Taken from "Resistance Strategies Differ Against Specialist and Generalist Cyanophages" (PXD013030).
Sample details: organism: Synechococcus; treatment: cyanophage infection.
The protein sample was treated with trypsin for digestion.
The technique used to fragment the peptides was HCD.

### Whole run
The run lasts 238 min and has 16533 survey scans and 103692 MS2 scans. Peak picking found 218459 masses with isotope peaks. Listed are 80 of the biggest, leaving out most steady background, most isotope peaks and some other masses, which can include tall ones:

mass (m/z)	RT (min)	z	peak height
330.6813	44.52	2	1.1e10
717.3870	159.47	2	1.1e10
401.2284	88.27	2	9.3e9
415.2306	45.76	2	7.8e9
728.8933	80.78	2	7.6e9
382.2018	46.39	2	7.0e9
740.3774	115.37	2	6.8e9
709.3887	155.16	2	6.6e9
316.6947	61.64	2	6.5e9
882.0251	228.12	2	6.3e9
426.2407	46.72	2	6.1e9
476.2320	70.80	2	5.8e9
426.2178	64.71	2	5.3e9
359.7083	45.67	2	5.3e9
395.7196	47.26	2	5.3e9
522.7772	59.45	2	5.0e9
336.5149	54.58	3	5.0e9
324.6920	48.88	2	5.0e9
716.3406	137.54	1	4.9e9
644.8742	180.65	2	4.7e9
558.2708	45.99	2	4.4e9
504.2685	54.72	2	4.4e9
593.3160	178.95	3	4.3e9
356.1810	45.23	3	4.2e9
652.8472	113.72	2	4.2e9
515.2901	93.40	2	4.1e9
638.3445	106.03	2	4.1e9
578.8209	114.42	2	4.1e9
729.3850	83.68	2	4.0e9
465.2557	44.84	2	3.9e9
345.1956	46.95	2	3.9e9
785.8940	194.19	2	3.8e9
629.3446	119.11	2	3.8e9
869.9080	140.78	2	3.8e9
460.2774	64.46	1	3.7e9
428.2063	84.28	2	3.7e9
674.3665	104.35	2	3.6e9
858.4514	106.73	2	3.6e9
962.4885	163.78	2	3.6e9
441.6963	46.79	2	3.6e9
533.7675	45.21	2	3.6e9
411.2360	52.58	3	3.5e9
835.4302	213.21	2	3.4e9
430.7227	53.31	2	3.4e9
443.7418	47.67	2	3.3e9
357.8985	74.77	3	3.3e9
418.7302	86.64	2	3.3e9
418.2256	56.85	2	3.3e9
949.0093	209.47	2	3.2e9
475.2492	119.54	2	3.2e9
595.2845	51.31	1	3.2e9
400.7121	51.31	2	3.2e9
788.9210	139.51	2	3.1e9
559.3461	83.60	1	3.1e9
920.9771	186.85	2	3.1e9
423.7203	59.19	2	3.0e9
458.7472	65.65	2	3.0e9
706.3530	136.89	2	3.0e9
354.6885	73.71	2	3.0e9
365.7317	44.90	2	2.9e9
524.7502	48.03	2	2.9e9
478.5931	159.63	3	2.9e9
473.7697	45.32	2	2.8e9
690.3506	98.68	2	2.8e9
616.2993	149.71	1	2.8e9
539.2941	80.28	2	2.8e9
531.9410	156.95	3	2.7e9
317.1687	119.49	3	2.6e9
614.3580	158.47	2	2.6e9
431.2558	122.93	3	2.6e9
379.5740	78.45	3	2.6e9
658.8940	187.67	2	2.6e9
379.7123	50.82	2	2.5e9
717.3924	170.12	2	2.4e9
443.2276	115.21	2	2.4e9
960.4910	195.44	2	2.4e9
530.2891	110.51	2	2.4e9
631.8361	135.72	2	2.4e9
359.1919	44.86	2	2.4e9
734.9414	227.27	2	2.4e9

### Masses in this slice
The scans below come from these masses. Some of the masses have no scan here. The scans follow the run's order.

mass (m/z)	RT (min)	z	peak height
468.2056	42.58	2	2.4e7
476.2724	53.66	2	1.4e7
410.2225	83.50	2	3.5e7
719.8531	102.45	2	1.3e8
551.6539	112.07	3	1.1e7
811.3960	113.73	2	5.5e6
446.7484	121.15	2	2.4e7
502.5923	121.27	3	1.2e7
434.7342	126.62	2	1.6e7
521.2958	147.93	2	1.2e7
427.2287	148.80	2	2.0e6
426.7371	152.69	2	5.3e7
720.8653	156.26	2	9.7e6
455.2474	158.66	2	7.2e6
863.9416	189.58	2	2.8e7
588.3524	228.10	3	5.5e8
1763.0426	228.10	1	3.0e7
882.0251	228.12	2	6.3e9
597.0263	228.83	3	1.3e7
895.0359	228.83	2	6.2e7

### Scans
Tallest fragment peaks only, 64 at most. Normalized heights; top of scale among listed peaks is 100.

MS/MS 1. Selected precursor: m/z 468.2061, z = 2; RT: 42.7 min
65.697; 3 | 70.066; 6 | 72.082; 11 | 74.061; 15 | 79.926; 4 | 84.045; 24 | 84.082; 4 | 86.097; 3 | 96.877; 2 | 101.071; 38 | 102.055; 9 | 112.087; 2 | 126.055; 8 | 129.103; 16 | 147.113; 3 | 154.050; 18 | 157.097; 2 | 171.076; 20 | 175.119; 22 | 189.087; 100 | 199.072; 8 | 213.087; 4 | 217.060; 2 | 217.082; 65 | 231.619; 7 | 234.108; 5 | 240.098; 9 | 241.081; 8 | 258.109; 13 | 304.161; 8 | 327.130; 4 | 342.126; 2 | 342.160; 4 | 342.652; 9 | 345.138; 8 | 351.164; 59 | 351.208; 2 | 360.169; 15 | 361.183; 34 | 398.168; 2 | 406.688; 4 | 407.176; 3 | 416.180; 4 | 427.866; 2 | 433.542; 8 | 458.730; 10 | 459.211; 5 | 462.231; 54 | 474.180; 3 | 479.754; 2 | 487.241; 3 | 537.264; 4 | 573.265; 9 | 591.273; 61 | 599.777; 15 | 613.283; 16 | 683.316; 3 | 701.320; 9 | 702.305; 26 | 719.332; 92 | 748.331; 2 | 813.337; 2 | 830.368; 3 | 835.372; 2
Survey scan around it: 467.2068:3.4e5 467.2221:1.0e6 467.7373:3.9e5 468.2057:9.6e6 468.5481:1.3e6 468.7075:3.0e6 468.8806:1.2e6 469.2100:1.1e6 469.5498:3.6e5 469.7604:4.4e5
Call: SEQETGER - 0.99
Assigned peaks: imm. T 74.061 | imm. E-H2O 84.045 | imm. Q 101.071 | imm. E 102.055 | imm. R-NH3 112.087 | y1 175.119 | a2 189.087 | b2-H2O 199.072 | b2 217.082 | y4^2 231.619 | int(EQ-H2O) 240.098 | int(EQ) 258.109 | y2 304.161 | b3-H2O 327.130 | b3 345.138 | y6-H2O^2 351.164 | y6^2 360.169 | y3 361.183 | y7-NH3^2 416.180 | y4 462.231 | b4 474.180 | y5-H2O 573.265 | y5 591.273 | y6-H2O 701.320 | y6-NH3 702.305 | y6 719.332 | y7-H2O 830.368

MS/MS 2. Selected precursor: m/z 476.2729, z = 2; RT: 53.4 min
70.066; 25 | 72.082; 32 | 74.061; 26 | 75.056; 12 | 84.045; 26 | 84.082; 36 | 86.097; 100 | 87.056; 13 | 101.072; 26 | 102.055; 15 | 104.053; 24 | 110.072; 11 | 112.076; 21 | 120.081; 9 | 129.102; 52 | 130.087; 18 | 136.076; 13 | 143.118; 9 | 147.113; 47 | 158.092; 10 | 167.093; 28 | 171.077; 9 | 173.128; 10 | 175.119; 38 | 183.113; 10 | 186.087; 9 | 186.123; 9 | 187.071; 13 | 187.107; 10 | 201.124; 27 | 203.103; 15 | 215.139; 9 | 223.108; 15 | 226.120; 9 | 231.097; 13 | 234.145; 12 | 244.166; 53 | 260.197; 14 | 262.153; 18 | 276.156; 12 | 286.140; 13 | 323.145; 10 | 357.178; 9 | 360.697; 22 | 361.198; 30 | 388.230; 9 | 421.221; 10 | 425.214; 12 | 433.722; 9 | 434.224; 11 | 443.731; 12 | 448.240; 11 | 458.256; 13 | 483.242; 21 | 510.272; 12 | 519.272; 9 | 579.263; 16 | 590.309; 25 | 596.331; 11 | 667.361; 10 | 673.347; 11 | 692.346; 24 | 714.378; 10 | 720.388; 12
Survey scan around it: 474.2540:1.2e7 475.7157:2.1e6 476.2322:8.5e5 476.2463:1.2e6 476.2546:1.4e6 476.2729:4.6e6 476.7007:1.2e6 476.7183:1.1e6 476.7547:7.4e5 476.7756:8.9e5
Call: unknown

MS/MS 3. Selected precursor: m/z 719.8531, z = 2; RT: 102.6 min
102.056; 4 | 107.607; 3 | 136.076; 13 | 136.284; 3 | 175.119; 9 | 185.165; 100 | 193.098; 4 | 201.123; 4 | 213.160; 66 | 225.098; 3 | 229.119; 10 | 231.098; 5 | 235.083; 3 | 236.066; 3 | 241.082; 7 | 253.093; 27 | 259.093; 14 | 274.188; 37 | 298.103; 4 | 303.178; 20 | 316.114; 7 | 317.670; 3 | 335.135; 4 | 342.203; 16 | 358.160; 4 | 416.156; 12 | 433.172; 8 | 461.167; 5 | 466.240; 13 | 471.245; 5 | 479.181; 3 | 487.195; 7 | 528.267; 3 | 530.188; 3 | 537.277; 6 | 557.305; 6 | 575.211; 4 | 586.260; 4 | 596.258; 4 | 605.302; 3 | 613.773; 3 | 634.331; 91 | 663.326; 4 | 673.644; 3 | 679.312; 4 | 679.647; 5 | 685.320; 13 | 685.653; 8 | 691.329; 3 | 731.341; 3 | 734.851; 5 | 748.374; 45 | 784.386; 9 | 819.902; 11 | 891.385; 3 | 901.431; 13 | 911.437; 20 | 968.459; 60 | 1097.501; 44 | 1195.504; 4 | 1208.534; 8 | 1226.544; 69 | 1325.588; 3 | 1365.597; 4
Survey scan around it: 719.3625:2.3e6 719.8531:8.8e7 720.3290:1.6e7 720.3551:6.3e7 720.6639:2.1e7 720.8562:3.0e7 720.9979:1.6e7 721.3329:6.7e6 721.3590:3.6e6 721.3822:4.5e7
Call: LVEEGYNPAYGAR - 0.99
Assigned peaks: imm. E 102.056 | imm. Y 136.076 | y1 175.119 | a2 185.165 | int(VE-CO) 201.123 | b2 213.160 | int(VE) 229.119 | int(EE-CO) 231.098 | int(EE-H2O) 241.082 | int(EE) 259.093 | int(EEG-H2O) 298.103 | y3 303.178 | int(EEG) 316.114 | y6^2 317.670 | int(GYN) 335.135 | b3 342.203 | int(VEE) 358.160 | y4 466.240 | b4 471.245 | int(EEGY) 479.181 | b5 528.267 | y5 537.277 | y11^2 613.773 | y6 634.331 | b6 691.329 | y7-NH3 731.341 | y7 748.374 | y8 911.437 | y9 968.459 | y10 1097.501 | y11-H2O 1208.534 | y11 1226.544

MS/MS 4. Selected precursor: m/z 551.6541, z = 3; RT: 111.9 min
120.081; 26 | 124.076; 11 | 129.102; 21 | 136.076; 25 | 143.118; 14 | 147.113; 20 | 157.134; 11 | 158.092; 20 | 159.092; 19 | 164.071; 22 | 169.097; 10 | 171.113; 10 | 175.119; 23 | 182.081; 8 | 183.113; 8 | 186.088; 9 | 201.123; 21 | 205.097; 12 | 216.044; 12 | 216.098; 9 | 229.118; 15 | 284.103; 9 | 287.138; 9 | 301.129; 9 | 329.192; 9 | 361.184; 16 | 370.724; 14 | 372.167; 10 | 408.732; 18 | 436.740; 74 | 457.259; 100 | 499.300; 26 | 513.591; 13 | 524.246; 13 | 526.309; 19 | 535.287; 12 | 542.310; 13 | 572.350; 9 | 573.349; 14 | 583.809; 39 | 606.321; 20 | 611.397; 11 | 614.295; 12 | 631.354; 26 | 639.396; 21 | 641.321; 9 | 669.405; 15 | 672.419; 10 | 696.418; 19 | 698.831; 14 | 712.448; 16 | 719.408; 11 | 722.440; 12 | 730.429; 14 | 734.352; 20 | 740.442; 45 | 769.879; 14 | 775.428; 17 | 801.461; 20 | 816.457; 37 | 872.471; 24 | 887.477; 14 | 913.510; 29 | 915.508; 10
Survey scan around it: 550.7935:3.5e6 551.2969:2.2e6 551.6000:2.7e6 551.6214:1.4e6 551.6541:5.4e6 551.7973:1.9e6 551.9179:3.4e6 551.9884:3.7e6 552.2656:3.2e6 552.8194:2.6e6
Call: RLAAGGITPPIAATTSR - 0.99
Assigned peaks: y1-NH3 158.092 | y1 175.119 | int(AGG) 186.088 | b8^2 370.724 | y8^2 408.732 | y9^2 457.259 | b6 526.309 | y5 535.287 | y6 606.321 | a7 611.397 | b7 639.396 | a8 712.448 | y7 719.408 | b8-H2O 722.440 | b8 740.442 | y8 816.457 | y9 913.510

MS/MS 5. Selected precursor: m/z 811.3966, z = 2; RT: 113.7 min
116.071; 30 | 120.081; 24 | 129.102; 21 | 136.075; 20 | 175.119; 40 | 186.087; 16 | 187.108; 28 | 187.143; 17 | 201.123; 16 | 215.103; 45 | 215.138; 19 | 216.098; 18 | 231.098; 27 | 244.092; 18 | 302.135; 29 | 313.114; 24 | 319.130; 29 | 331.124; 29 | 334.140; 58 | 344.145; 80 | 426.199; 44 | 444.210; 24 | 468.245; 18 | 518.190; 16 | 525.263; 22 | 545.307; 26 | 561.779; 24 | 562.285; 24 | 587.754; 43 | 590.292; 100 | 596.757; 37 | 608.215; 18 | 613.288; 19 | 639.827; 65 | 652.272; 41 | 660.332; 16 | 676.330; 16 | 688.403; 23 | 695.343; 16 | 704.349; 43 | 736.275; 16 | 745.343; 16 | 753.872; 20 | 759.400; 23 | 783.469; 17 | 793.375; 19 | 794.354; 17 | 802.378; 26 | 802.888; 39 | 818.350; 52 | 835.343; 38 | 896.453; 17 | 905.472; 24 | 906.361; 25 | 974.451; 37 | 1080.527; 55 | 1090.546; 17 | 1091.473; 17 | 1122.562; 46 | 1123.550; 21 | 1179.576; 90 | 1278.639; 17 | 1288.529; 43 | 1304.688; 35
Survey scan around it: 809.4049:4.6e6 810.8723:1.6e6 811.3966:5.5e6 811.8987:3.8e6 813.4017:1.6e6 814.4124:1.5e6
Call: DVEVGPEHVDEGLAR - 0.99
Assigned peaks: y1 175.119 | a2 187.108 | b2 215.103 | b3 344.145 | y5 545.307 | y10^2 561.779 | y10^2+i 562.285 | y11^2 590.292 | y12^2 639.827 | y6 660.332 | y13-H2O^2 695.343 | y13^2 704.349 | y14^2 753.872 | y7 759.400 | precursor-NH3^2 802.888 | y8 896.453 | y10 1122.562 | y11 1179.576 | y12 1278.639

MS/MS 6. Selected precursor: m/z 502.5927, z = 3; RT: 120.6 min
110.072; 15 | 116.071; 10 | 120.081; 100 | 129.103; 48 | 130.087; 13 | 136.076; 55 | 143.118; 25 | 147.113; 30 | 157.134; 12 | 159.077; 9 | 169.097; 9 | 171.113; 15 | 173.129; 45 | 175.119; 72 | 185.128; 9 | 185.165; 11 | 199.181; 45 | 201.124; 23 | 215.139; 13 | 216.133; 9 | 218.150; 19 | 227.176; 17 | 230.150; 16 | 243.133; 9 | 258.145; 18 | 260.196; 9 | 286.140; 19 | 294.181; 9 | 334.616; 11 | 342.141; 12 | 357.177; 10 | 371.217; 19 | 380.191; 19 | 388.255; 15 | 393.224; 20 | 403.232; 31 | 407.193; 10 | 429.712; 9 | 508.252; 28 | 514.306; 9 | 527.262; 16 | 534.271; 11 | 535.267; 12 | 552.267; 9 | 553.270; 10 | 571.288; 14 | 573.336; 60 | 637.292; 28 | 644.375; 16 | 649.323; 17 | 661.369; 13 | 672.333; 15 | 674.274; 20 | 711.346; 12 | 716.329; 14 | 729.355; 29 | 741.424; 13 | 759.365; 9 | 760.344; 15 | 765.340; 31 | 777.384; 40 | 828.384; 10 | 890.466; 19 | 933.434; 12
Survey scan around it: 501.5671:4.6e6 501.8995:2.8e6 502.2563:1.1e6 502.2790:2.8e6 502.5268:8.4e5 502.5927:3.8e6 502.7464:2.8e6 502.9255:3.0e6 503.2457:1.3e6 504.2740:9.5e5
Call: SKYN(deam)GVDPAAVIDR - 0.70
Assigned peaks: imm. Y 136.076 | y1 175.119 | b2 216.133 | y7^2 371.217 | y3 403.232 | int(KYN(deam)) 407.193 | b11^2 552.267 | y5 573.336 | y6 644.375 | y7 741.424 | b7 765.340 | b9 933.434

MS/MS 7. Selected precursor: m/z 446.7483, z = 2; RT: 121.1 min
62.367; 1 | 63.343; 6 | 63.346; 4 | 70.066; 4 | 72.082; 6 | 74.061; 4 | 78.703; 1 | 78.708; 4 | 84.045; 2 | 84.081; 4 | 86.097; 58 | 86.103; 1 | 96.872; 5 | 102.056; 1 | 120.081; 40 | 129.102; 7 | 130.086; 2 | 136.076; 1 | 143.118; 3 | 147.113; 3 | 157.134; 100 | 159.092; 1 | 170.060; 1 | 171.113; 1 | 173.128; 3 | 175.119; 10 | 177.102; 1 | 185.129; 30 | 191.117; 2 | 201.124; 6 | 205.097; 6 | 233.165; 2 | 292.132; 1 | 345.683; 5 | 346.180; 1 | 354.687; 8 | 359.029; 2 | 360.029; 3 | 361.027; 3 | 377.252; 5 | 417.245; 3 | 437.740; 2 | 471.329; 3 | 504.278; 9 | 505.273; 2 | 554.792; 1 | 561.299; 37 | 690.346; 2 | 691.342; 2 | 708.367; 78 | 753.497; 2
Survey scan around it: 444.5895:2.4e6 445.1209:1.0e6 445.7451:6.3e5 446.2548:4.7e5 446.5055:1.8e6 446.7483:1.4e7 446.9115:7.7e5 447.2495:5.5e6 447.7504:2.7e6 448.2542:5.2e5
Call: AIFGSLER - 0.98
Assigned peaks: imm. E-H2O 84.045 | imm. L/I 86.097 | imm. E 102.056 | imm. F 120.081 | a2 157.134 | int(SL-CO) 173.128 | y1 175.119 | int(FG-CO) 177.102 | b2 185.129 | int(SL) 201.124 | int(FG) 205.097 | y6-H2O^2 345.683 | y6^2 354.687 | y3 417.245 | precursor-H2O^2 437.740 | y4 504.278 | y5 561.299 | y6-NH3 691.342 | y6 708.367

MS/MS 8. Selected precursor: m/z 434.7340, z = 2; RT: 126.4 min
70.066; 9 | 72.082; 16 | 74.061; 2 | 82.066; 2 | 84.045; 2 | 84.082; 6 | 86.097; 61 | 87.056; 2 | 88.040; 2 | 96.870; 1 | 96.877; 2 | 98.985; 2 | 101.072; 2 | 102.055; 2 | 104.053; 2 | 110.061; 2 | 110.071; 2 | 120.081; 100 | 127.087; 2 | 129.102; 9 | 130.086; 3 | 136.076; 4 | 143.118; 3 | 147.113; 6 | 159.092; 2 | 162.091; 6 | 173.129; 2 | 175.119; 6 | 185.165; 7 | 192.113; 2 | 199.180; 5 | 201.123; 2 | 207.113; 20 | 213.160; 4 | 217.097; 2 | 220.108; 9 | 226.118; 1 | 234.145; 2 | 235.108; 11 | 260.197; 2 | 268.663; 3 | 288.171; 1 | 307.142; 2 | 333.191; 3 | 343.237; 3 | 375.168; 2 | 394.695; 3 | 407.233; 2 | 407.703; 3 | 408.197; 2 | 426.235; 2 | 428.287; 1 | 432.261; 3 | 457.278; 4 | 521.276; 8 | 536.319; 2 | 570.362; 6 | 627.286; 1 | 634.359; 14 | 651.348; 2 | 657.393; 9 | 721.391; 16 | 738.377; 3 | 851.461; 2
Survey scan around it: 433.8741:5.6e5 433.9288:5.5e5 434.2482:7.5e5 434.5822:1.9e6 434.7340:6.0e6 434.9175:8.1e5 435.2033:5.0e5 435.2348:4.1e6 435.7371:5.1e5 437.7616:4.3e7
Call: FSLNM(ox)LK - 0.99
Assigned peaks: imm. K-NH3 84.082 | imm. L/I 86.097 | imm. N 87.056 | imm. M 104.053 | imm. F 120.081 | y1-H2O 129.102 | y1-NH3 130.086 | y1 147.113 | int(SL-CO) 173.129 | int(SL) 201.123 | a2 207.113 | b2-H2O 217.097 | b2 235.108 | y2 260.197 | y3-CH4SO 343.237 | int(LNM(ox)) 375.168 | y3 407.233 | y4-CH4SO 457.278 | y4 521.276 | y5-CH4SO 570.362 | y5 634.359 | y6-CH4SO 657.393 | y6 721.391

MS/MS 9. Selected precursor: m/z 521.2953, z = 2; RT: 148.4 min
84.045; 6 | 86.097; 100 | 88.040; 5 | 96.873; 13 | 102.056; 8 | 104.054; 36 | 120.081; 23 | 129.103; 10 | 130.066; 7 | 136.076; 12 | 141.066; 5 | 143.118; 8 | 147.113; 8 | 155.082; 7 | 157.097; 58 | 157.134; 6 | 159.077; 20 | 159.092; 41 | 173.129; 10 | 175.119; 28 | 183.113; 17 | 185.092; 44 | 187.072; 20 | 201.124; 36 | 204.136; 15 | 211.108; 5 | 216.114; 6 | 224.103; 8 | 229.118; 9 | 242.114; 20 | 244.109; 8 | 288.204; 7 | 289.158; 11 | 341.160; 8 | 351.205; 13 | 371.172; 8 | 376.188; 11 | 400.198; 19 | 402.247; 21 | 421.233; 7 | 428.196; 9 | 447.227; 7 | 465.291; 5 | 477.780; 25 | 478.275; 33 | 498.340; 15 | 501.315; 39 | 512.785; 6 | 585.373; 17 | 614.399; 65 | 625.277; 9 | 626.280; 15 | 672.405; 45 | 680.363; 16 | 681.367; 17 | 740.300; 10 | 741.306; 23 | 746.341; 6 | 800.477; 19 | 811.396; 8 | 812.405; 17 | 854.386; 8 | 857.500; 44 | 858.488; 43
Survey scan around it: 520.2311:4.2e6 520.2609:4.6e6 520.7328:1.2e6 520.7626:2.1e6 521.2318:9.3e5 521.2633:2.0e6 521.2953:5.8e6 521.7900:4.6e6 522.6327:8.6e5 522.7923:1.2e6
Call: SPGWLVINR - 0.99
Assigned peaks: imm. L/I 86.097 | int(PG) 155.082 | a2 157.097 | imm. W 159.092 | y1 175.119 | b2 185.092 | int(GW-CO) 216.114 | b3-H2O 224.103 | b3 242.114 | int(GW) 244.109 | int(PGW) 341.160 | a4 400.198 | y3 402.247 | b4 428.196 | y8^2 477.780 | y4 501.315 | precursor-NH3^2 512.785 | y5 614.399 | y6 800.477 | y7 857.500
Probably co-isolated: SPWSSPLLR (2+), giving y2 288.204 | b3 371.172 | y4 498.340 | y5 585.373 | y6 672.405 | y7 858.488

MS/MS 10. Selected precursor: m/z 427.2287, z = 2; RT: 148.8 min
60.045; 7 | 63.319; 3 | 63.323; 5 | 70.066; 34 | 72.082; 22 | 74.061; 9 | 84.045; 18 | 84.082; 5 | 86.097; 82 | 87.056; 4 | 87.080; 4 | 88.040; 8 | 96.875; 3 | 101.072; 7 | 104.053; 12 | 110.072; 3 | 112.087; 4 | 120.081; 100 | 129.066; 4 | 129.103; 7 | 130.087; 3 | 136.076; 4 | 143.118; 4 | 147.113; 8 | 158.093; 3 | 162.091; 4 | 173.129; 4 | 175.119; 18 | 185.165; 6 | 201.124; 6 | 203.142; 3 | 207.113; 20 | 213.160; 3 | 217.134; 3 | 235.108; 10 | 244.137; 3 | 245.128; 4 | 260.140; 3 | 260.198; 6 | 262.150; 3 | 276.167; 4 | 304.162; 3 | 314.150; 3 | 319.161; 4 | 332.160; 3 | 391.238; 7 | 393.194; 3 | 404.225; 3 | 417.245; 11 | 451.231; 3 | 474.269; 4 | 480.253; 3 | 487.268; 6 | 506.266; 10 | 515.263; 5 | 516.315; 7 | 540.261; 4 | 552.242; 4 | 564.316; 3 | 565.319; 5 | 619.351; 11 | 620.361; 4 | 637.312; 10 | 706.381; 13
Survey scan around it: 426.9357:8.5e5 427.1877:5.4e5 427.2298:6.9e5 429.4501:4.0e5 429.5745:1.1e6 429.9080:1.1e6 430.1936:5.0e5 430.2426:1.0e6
Compared with scan 8, this peptide measures about 15.01 Da lighter. The peaks in common include scan 8's b2, y1 and y2. Moved by the same mass: scan 8's y4 to 506.266, y5 to 619.351, y6 to 706.381.
Call: FSLN(deam)MLK - 0.95
Assigned peaks: imm. S 60.045 | imm. K-NH3 84.082 | imm. L/I 86.097 | imm. M 104.053 | imm. F 120.081 | y1-H2O 129.103 | y1-NH3 130.087 | y1 147.113 | int(SL-CO) 173.129 | int(SL) 201.124 | a2 207.113 | b2 235.108 | y2 260.198 | y3 391.238 | y4 506.266 | y5 619.351 | y6 706.381

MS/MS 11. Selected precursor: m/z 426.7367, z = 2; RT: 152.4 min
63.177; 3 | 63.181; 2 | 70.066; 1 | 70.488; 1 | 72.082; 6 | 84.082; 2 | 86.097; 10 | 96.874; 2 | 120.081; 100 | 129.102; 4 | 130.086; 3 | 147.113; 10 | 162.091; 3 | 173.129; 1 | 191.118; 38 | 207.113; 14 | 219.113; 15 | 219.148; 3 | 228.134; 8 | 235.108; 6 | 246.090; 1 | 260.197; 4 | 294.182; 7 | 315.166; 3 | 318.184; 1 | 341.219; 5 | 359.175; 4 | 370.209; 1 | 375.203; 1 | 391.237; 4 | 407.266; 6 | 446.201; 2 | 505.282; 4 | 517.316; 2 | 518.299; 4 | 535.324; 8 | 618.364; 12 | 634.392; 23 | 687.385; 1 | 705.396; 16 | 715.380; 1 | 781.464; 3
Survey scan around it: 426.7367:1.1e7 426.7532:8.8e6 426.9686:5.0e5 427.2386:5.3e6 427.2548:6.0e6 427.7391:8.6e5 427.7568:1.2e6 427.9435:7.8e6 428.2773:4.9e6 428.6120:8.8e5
Relative to scan 10, this peptide measures about 0.98 Da lighter. Shared peaks include that scan's b2, y1, y2 and y3. Moved by the same mass: that scan's y4 to 505.282, y5 to 618.364, y6 to 705.396.
Call: FSLNMLK - 0.99
Assigned peaks: imm. K-NH3 84.082 | imm. L/I 86.097 | imm. F 120.081 | y1-H2O 129.102 | y1-NH3 130.086 | y1 147.113 | a2 207.113 | int(LN) 228.134 | b2 235.108 | int(NM) 246.090 | y2 260.197 | int(SLN) 315.166 | int(LNM) 359.175 | y3 391.237 | y4 505.282 | y5 618.364 | y6-H2O 687.385 | y6 705.396
Probably co-isolated: AFVQLFK (2+), giving b2 219.113 | y2 294.182 | b3 318.184 | y3 407.266 | y4 535.324 | y5 634.392 | y6 781.464

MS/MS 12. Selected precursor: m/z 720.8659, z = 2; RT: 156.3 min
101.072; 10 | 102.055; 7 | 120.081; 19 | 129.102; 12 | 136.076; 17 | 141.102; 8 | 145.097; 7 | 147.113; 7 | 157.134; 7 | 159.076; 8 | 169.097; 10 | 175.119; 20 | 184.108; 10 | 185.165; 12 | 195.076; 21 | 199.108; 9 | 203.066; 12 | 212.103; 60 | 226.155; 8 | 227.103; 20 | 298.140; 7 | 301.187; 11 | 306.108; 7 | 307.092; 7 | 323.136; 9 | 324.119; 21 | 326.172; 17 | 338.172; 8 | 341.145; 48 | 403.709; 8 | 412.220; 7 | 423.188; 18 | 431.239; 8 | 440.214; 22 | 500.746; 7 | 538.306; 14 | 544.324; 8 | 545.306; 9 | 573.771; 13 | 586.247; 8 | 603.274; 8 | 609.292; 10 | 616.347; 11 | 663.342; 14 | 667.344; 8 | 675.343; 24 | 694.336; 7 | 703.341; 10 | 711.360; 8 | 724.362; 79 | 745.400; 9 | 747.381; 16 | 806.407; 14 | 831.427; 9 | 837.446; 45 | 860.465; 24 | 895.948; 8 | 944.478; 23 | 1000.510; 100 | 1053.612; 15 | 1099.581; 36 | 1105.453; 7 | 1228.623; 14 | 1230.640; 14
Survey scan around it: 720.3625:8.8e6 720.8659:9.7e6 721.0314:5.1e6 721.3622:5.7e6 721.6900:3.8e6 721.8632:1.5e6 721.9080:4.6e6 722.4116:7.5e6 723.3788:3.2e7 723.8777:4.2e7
Call: NPEVYLGEYSLR with an M+1 precursor - 0.99
Assigned peaks: imm. E 102.055 | imm. Y 136.076 | y1 175.119 | a2 184.108 | b2-NH3 195.076 | int(PE-CO) 199.108 | b2 212.103 | int(PE) 227.103 | b3-H2O 323.136 | b3-NH3 324.119 | int(PEV) 326.172 | b3 341.145 | a4 412.220 | b4-NH3 423.188 | b4 440.214 | b5-NH3 586.247 | b5 603.274 | y11^2 663.342 | y5 667.344 | precursor-H2O^2 711.360 | y6 724.362 | y7 837.446 | y8 1000.510 | y9 1099.581 | y10 1228.623

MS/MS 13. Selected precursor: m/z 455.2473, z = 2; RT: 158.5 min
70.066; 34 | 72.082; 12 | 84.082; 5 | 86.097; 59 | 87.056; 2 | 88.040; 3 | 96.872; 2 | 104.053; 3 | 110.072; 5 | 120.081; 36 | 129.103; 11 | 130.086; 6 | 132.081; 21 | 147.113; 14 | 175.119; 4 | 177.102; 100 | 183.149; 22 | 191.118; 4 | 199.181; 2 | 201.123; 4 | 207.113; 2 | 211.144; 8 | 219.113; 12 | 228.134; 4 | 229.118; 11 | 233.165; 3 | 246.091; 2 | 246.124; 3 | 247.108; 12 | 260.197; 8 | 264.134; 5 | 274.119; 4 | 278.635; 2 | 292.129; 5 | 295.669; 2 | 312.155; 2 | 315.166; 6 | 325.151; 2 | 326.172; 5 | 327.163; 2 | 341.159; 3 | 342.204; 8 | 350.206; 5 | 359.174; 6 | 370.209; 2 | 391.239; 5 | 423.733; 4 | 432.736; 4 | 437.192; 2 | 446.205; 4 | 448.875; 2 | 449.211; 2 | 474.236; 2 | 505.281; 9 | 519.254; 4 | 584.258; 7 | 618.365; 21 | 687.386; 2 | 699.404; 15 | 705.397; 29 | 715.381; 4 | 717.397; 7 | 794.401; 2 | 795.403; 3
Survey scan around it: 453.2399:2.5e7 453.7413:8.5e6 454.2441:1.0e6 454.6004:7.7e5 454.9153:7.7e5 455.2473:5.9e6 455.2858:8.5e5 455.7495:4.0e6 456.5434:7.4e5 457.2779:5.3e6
Relative to scan 11, the neutral mass is about 57.02 Da heavier. The peaks in common include scan 11's y1, y2, y3, y4, y5 and y6. Moved by the same mass: scan 11's b2 to 292.129.
Call: (cam)-FSLNMLK - 0.85
Assigned peaks: imm. K-NH3 84.082 | imm. L/I 86.097 | imm. N 87.056 | imm. M 104.053 | imm. F 120.081 | y1-H2O 129.103 | y1-NH3 130.086 | y1 147.113 | a1 177.102 | int(SL) 201.123 | int(LN) 228.134 | int(NM) 246.091 | y2 260.197 | a2 264.134 | b2-H2O 274.119 | b2 292.129 | int(SLN) 315.166 | int(LNM) 359.174 | y3 391.239 | int(SLNM) 446.205 | y4 505.281 | b4 519.254 | y5 618.365 | y6-H2O 687.386 | y6 705.397

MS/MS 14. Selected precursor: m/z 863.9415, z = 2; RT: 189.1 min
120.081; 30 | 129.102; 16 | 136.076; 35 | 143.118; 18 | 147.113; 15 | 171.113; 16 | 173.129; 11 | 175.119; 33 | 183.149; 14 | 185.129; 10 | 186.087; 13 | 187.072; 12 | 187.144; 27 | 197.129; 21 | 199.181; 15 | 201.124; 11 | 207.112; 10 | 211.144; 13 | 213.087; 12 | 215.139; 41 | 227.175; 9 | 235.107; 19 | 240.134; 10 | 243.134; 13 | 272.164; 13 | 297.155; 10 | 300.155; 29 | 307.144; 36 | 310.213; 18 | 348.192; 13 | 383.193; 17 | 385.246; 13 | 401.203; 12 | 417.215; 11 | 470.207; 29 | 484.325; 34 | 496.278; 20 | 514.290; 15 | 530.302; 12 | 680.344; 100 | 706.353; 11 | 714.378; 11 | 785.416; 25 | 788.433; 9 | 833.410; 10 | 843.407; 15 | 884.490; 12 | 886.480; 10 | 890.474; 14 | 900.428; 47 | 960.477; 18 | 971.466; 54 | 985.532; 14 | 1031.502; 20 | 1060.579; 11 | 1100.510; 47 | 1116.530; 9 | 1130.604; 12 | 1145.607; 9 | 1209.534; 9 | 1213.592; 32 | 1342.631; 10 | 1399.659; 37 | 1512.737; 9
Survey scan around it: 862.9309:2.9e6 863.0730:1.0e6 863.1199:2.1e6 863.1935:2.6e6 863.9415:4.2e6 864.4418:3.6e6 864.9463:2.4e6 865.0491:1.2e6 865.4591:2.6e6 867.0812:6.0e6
Call: LTIGELEAGYPLYC(cam)K - 0.99
Assigned peaks: y1-H2O 129.102 | imm. Y 136.076 | int(IG-CO) 143.118 | y1 147.113 | int(IG) 171.113 | int(PL-CO) 183.149 | int(GE) 187.072 | a2 187.144 | b2-H2O 197.129 | int(PL) 211.144 | b2 215.139 | int(EL) 243.134 | int(IGE) 300.155 | y2 307.144 | b3-H2O 310.213 | b4 385.246 | int(TIGE) 401.203 | y3 470.207 | b5-H2O 496.278 | b5 514.290 | y5 680.344 | y6 843.407 | y7 900.428 | y8 971.466 | y9 1100.510 | y10 1213.592 | y11 1342.631 | y12 1399.659 | y13 1512.737
Probably co-isolated: AYILNDGAILASGQSQTVADDPLVR (3+), giving y1 175.119 | b2 235.107 | b3 348.192 | y4 484.325 | y6 714.378 | y7 785.416 | y8 884.490 | y9 985.532

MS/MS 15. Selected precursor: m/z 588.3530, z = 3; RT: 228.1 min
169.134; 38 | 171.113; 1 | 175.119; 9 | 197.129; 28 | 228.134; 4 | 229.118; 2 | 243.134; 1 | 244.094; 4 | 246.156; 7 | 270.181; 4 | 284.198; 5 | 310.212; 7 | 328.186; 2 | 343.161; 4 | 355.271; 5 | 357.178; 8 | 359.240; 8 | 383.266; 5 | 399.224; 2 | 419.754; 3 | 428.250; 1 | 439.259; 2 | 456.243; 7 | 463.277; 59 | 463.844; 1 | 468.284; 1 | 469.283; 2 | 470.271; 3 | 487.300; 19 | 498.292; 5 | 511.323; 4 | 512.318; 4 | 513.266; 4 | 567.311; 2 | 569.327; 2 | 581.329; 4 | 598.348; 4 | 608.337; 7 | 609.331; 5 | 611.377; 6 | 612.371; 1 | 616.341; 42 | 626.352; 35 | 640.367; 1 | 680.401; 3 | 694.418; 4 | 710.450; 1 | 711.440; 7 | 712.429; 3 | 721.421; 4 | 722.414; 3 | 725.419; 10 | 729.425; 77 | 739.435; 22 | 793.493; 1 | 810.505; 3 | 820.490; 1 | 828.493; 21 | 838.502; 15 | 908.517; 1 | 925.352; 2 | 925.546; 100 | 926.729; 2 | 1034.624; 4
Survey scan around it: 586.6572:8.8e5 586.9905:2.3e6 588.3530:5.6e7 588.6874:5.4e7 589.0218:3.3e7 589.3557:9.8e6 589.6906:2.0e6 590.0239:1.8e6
Call: IGLVQDLVPVLEQIAR - 0.99
Assigned peaks: int(VP-CO) 169.134 | b2 171.113 | y1 175.119 | int(VP) 197.129 | int(VQ) 228.134 | int(DL) 229.118 | int(LE) 243.134 | int(QD) 244.094 | y2 246.156 | int(GLV) 270.181 | b3 284.198 | int(LVP) 310.212 | int(DLV) 328.186 | int(VQD) 343.161 | a4 355.271 | int(QDL) 357.178 | y3 359.240 | b4 383.266 | int(LVQD) 456.243 | y8^2 463.277 | y4-NH3 470.271 | y4 487.300 | b5 511.323 | int(PVLEQ) 567.311 | b6-H2O 608.337 | y5 616.341 | b6 626.352 | int(PVLEQI) 680.401 | a7 711.440 | b7-H2O 721.421 | b7-NH3 722.414 | y6 729.425 | b7 739.435 | a8 810.505 | b8-H2O 820.490 | y7 828.493 | b8 838.502 | y8-NH3 908.517 | y8 925.546 | b10 1034.624

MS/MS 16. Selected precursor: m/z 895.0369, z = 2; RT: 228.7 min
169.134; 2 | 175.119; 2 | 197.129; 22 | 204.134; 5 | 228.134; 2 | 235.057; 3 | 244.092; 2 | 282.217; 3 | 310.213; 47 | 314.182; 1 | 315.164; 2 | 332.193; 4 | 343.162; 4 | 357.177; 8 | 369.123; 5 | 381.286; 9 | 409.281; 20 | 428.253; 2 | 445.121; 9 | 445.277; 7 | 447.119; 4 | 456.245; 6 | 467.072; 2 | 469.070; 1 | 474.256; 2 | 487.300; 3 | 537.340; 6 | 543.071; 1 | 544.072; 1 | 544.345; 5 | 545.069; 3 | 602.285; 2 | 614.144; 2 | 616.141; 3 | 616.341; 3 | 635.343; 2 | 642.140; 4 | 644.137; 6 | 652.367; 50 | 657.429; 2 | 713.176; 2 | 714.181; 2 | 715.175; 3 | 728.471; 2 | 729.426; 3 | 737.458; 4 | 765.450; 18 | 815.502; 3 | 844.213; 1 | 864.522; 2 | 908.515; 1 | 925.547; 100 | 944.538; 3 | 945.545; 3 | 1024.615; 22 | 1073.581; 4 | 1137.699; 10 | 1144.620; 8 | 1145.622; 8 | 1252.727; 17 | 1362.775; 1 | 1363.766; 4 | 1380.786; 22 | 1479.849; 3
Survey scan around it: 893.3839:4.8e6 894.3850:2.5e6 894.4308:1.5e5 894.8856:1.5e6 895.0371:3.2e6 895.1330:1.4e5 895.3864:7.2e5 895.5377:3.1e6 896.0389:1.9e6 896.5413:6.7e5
Relative to scan 15, the neutral mass is about 26.02 Da heavier. The peaks in common include that scan's y1, y4, y5, y6 and y8. Moved by the same mass: scan 15's b2 to 197.129, b3 to 310.213, b4 to 409.281, b5 to 537.340, b6 to 652.367.
Call: (+26)-IGLVQDLVPVLEQIAR - 0.90
Assigned peaks: a2 169.134 | y1 175.119 | b2 197.129 | int(VQ) 228.134 | int(QD) 244.092 | a3 282.217 | b3 310.213 | int(VQD) 343.162 | int(QDL) 357.177 | a4 381.286 | b4 409.281 | int(LVQD) 456.245 | y4 487.300 | b5 537.340 | y5 616.341 | b6-NH3 635.343 | b6 652.367 | y6 729.426 | a7 737.458 | b7 765.450 | b8 864.522 | y8-NH3 908.515 | y8 925.547 | b9-NH3 944.538 | b9-NH3+i 945.545 | y9 1024.615 | y10 1137.699 | y11 1252.727 | y12-H2O 1362.775 | y12-NH3 1363.766 | y12 1380.786 | y13 1479.849

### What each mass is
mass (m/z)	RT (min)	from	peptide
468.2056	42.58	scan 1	SEQETGER
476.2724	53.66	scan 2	no label
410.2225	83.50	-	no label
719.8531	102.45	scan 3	LVEEGYNPAYGAR
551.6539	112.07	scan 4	RLAAGGITPPIAATTSR
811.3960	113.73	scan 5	DVEVGPEHVDEGLAR
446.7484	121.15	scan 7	AIFGSLER
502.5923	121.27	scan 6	SKYN(deam)GVDPAAVIDR (uncertain)
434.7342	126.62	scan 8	FSLNM(ox)LK
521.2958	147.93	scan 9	SPGWLVINR
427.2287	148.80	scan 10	FSLN(deam)MLK
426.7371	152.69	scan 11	FSLNMLK
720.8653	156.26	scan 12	NPEVYLGEYSLR with an M+1 precursor
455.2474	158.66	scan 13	(cam)-FSLNMLK
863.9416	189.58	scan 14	LTIGELEAGYPLYC(cam)K
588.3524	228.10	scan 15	IGLVQDLVPVLEQIAR
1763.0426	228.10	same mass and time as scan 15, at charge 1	IGLVQDLVPVLEQIAR
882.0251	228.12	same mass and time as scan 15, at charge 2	IGLVQDLVPVLEQIAR
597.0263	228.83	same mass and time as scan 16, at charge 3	(+26)-IGLVQDLVPVLEQIAR
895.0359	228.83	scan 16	(+26)-IGLVQDLVPVLEQIAR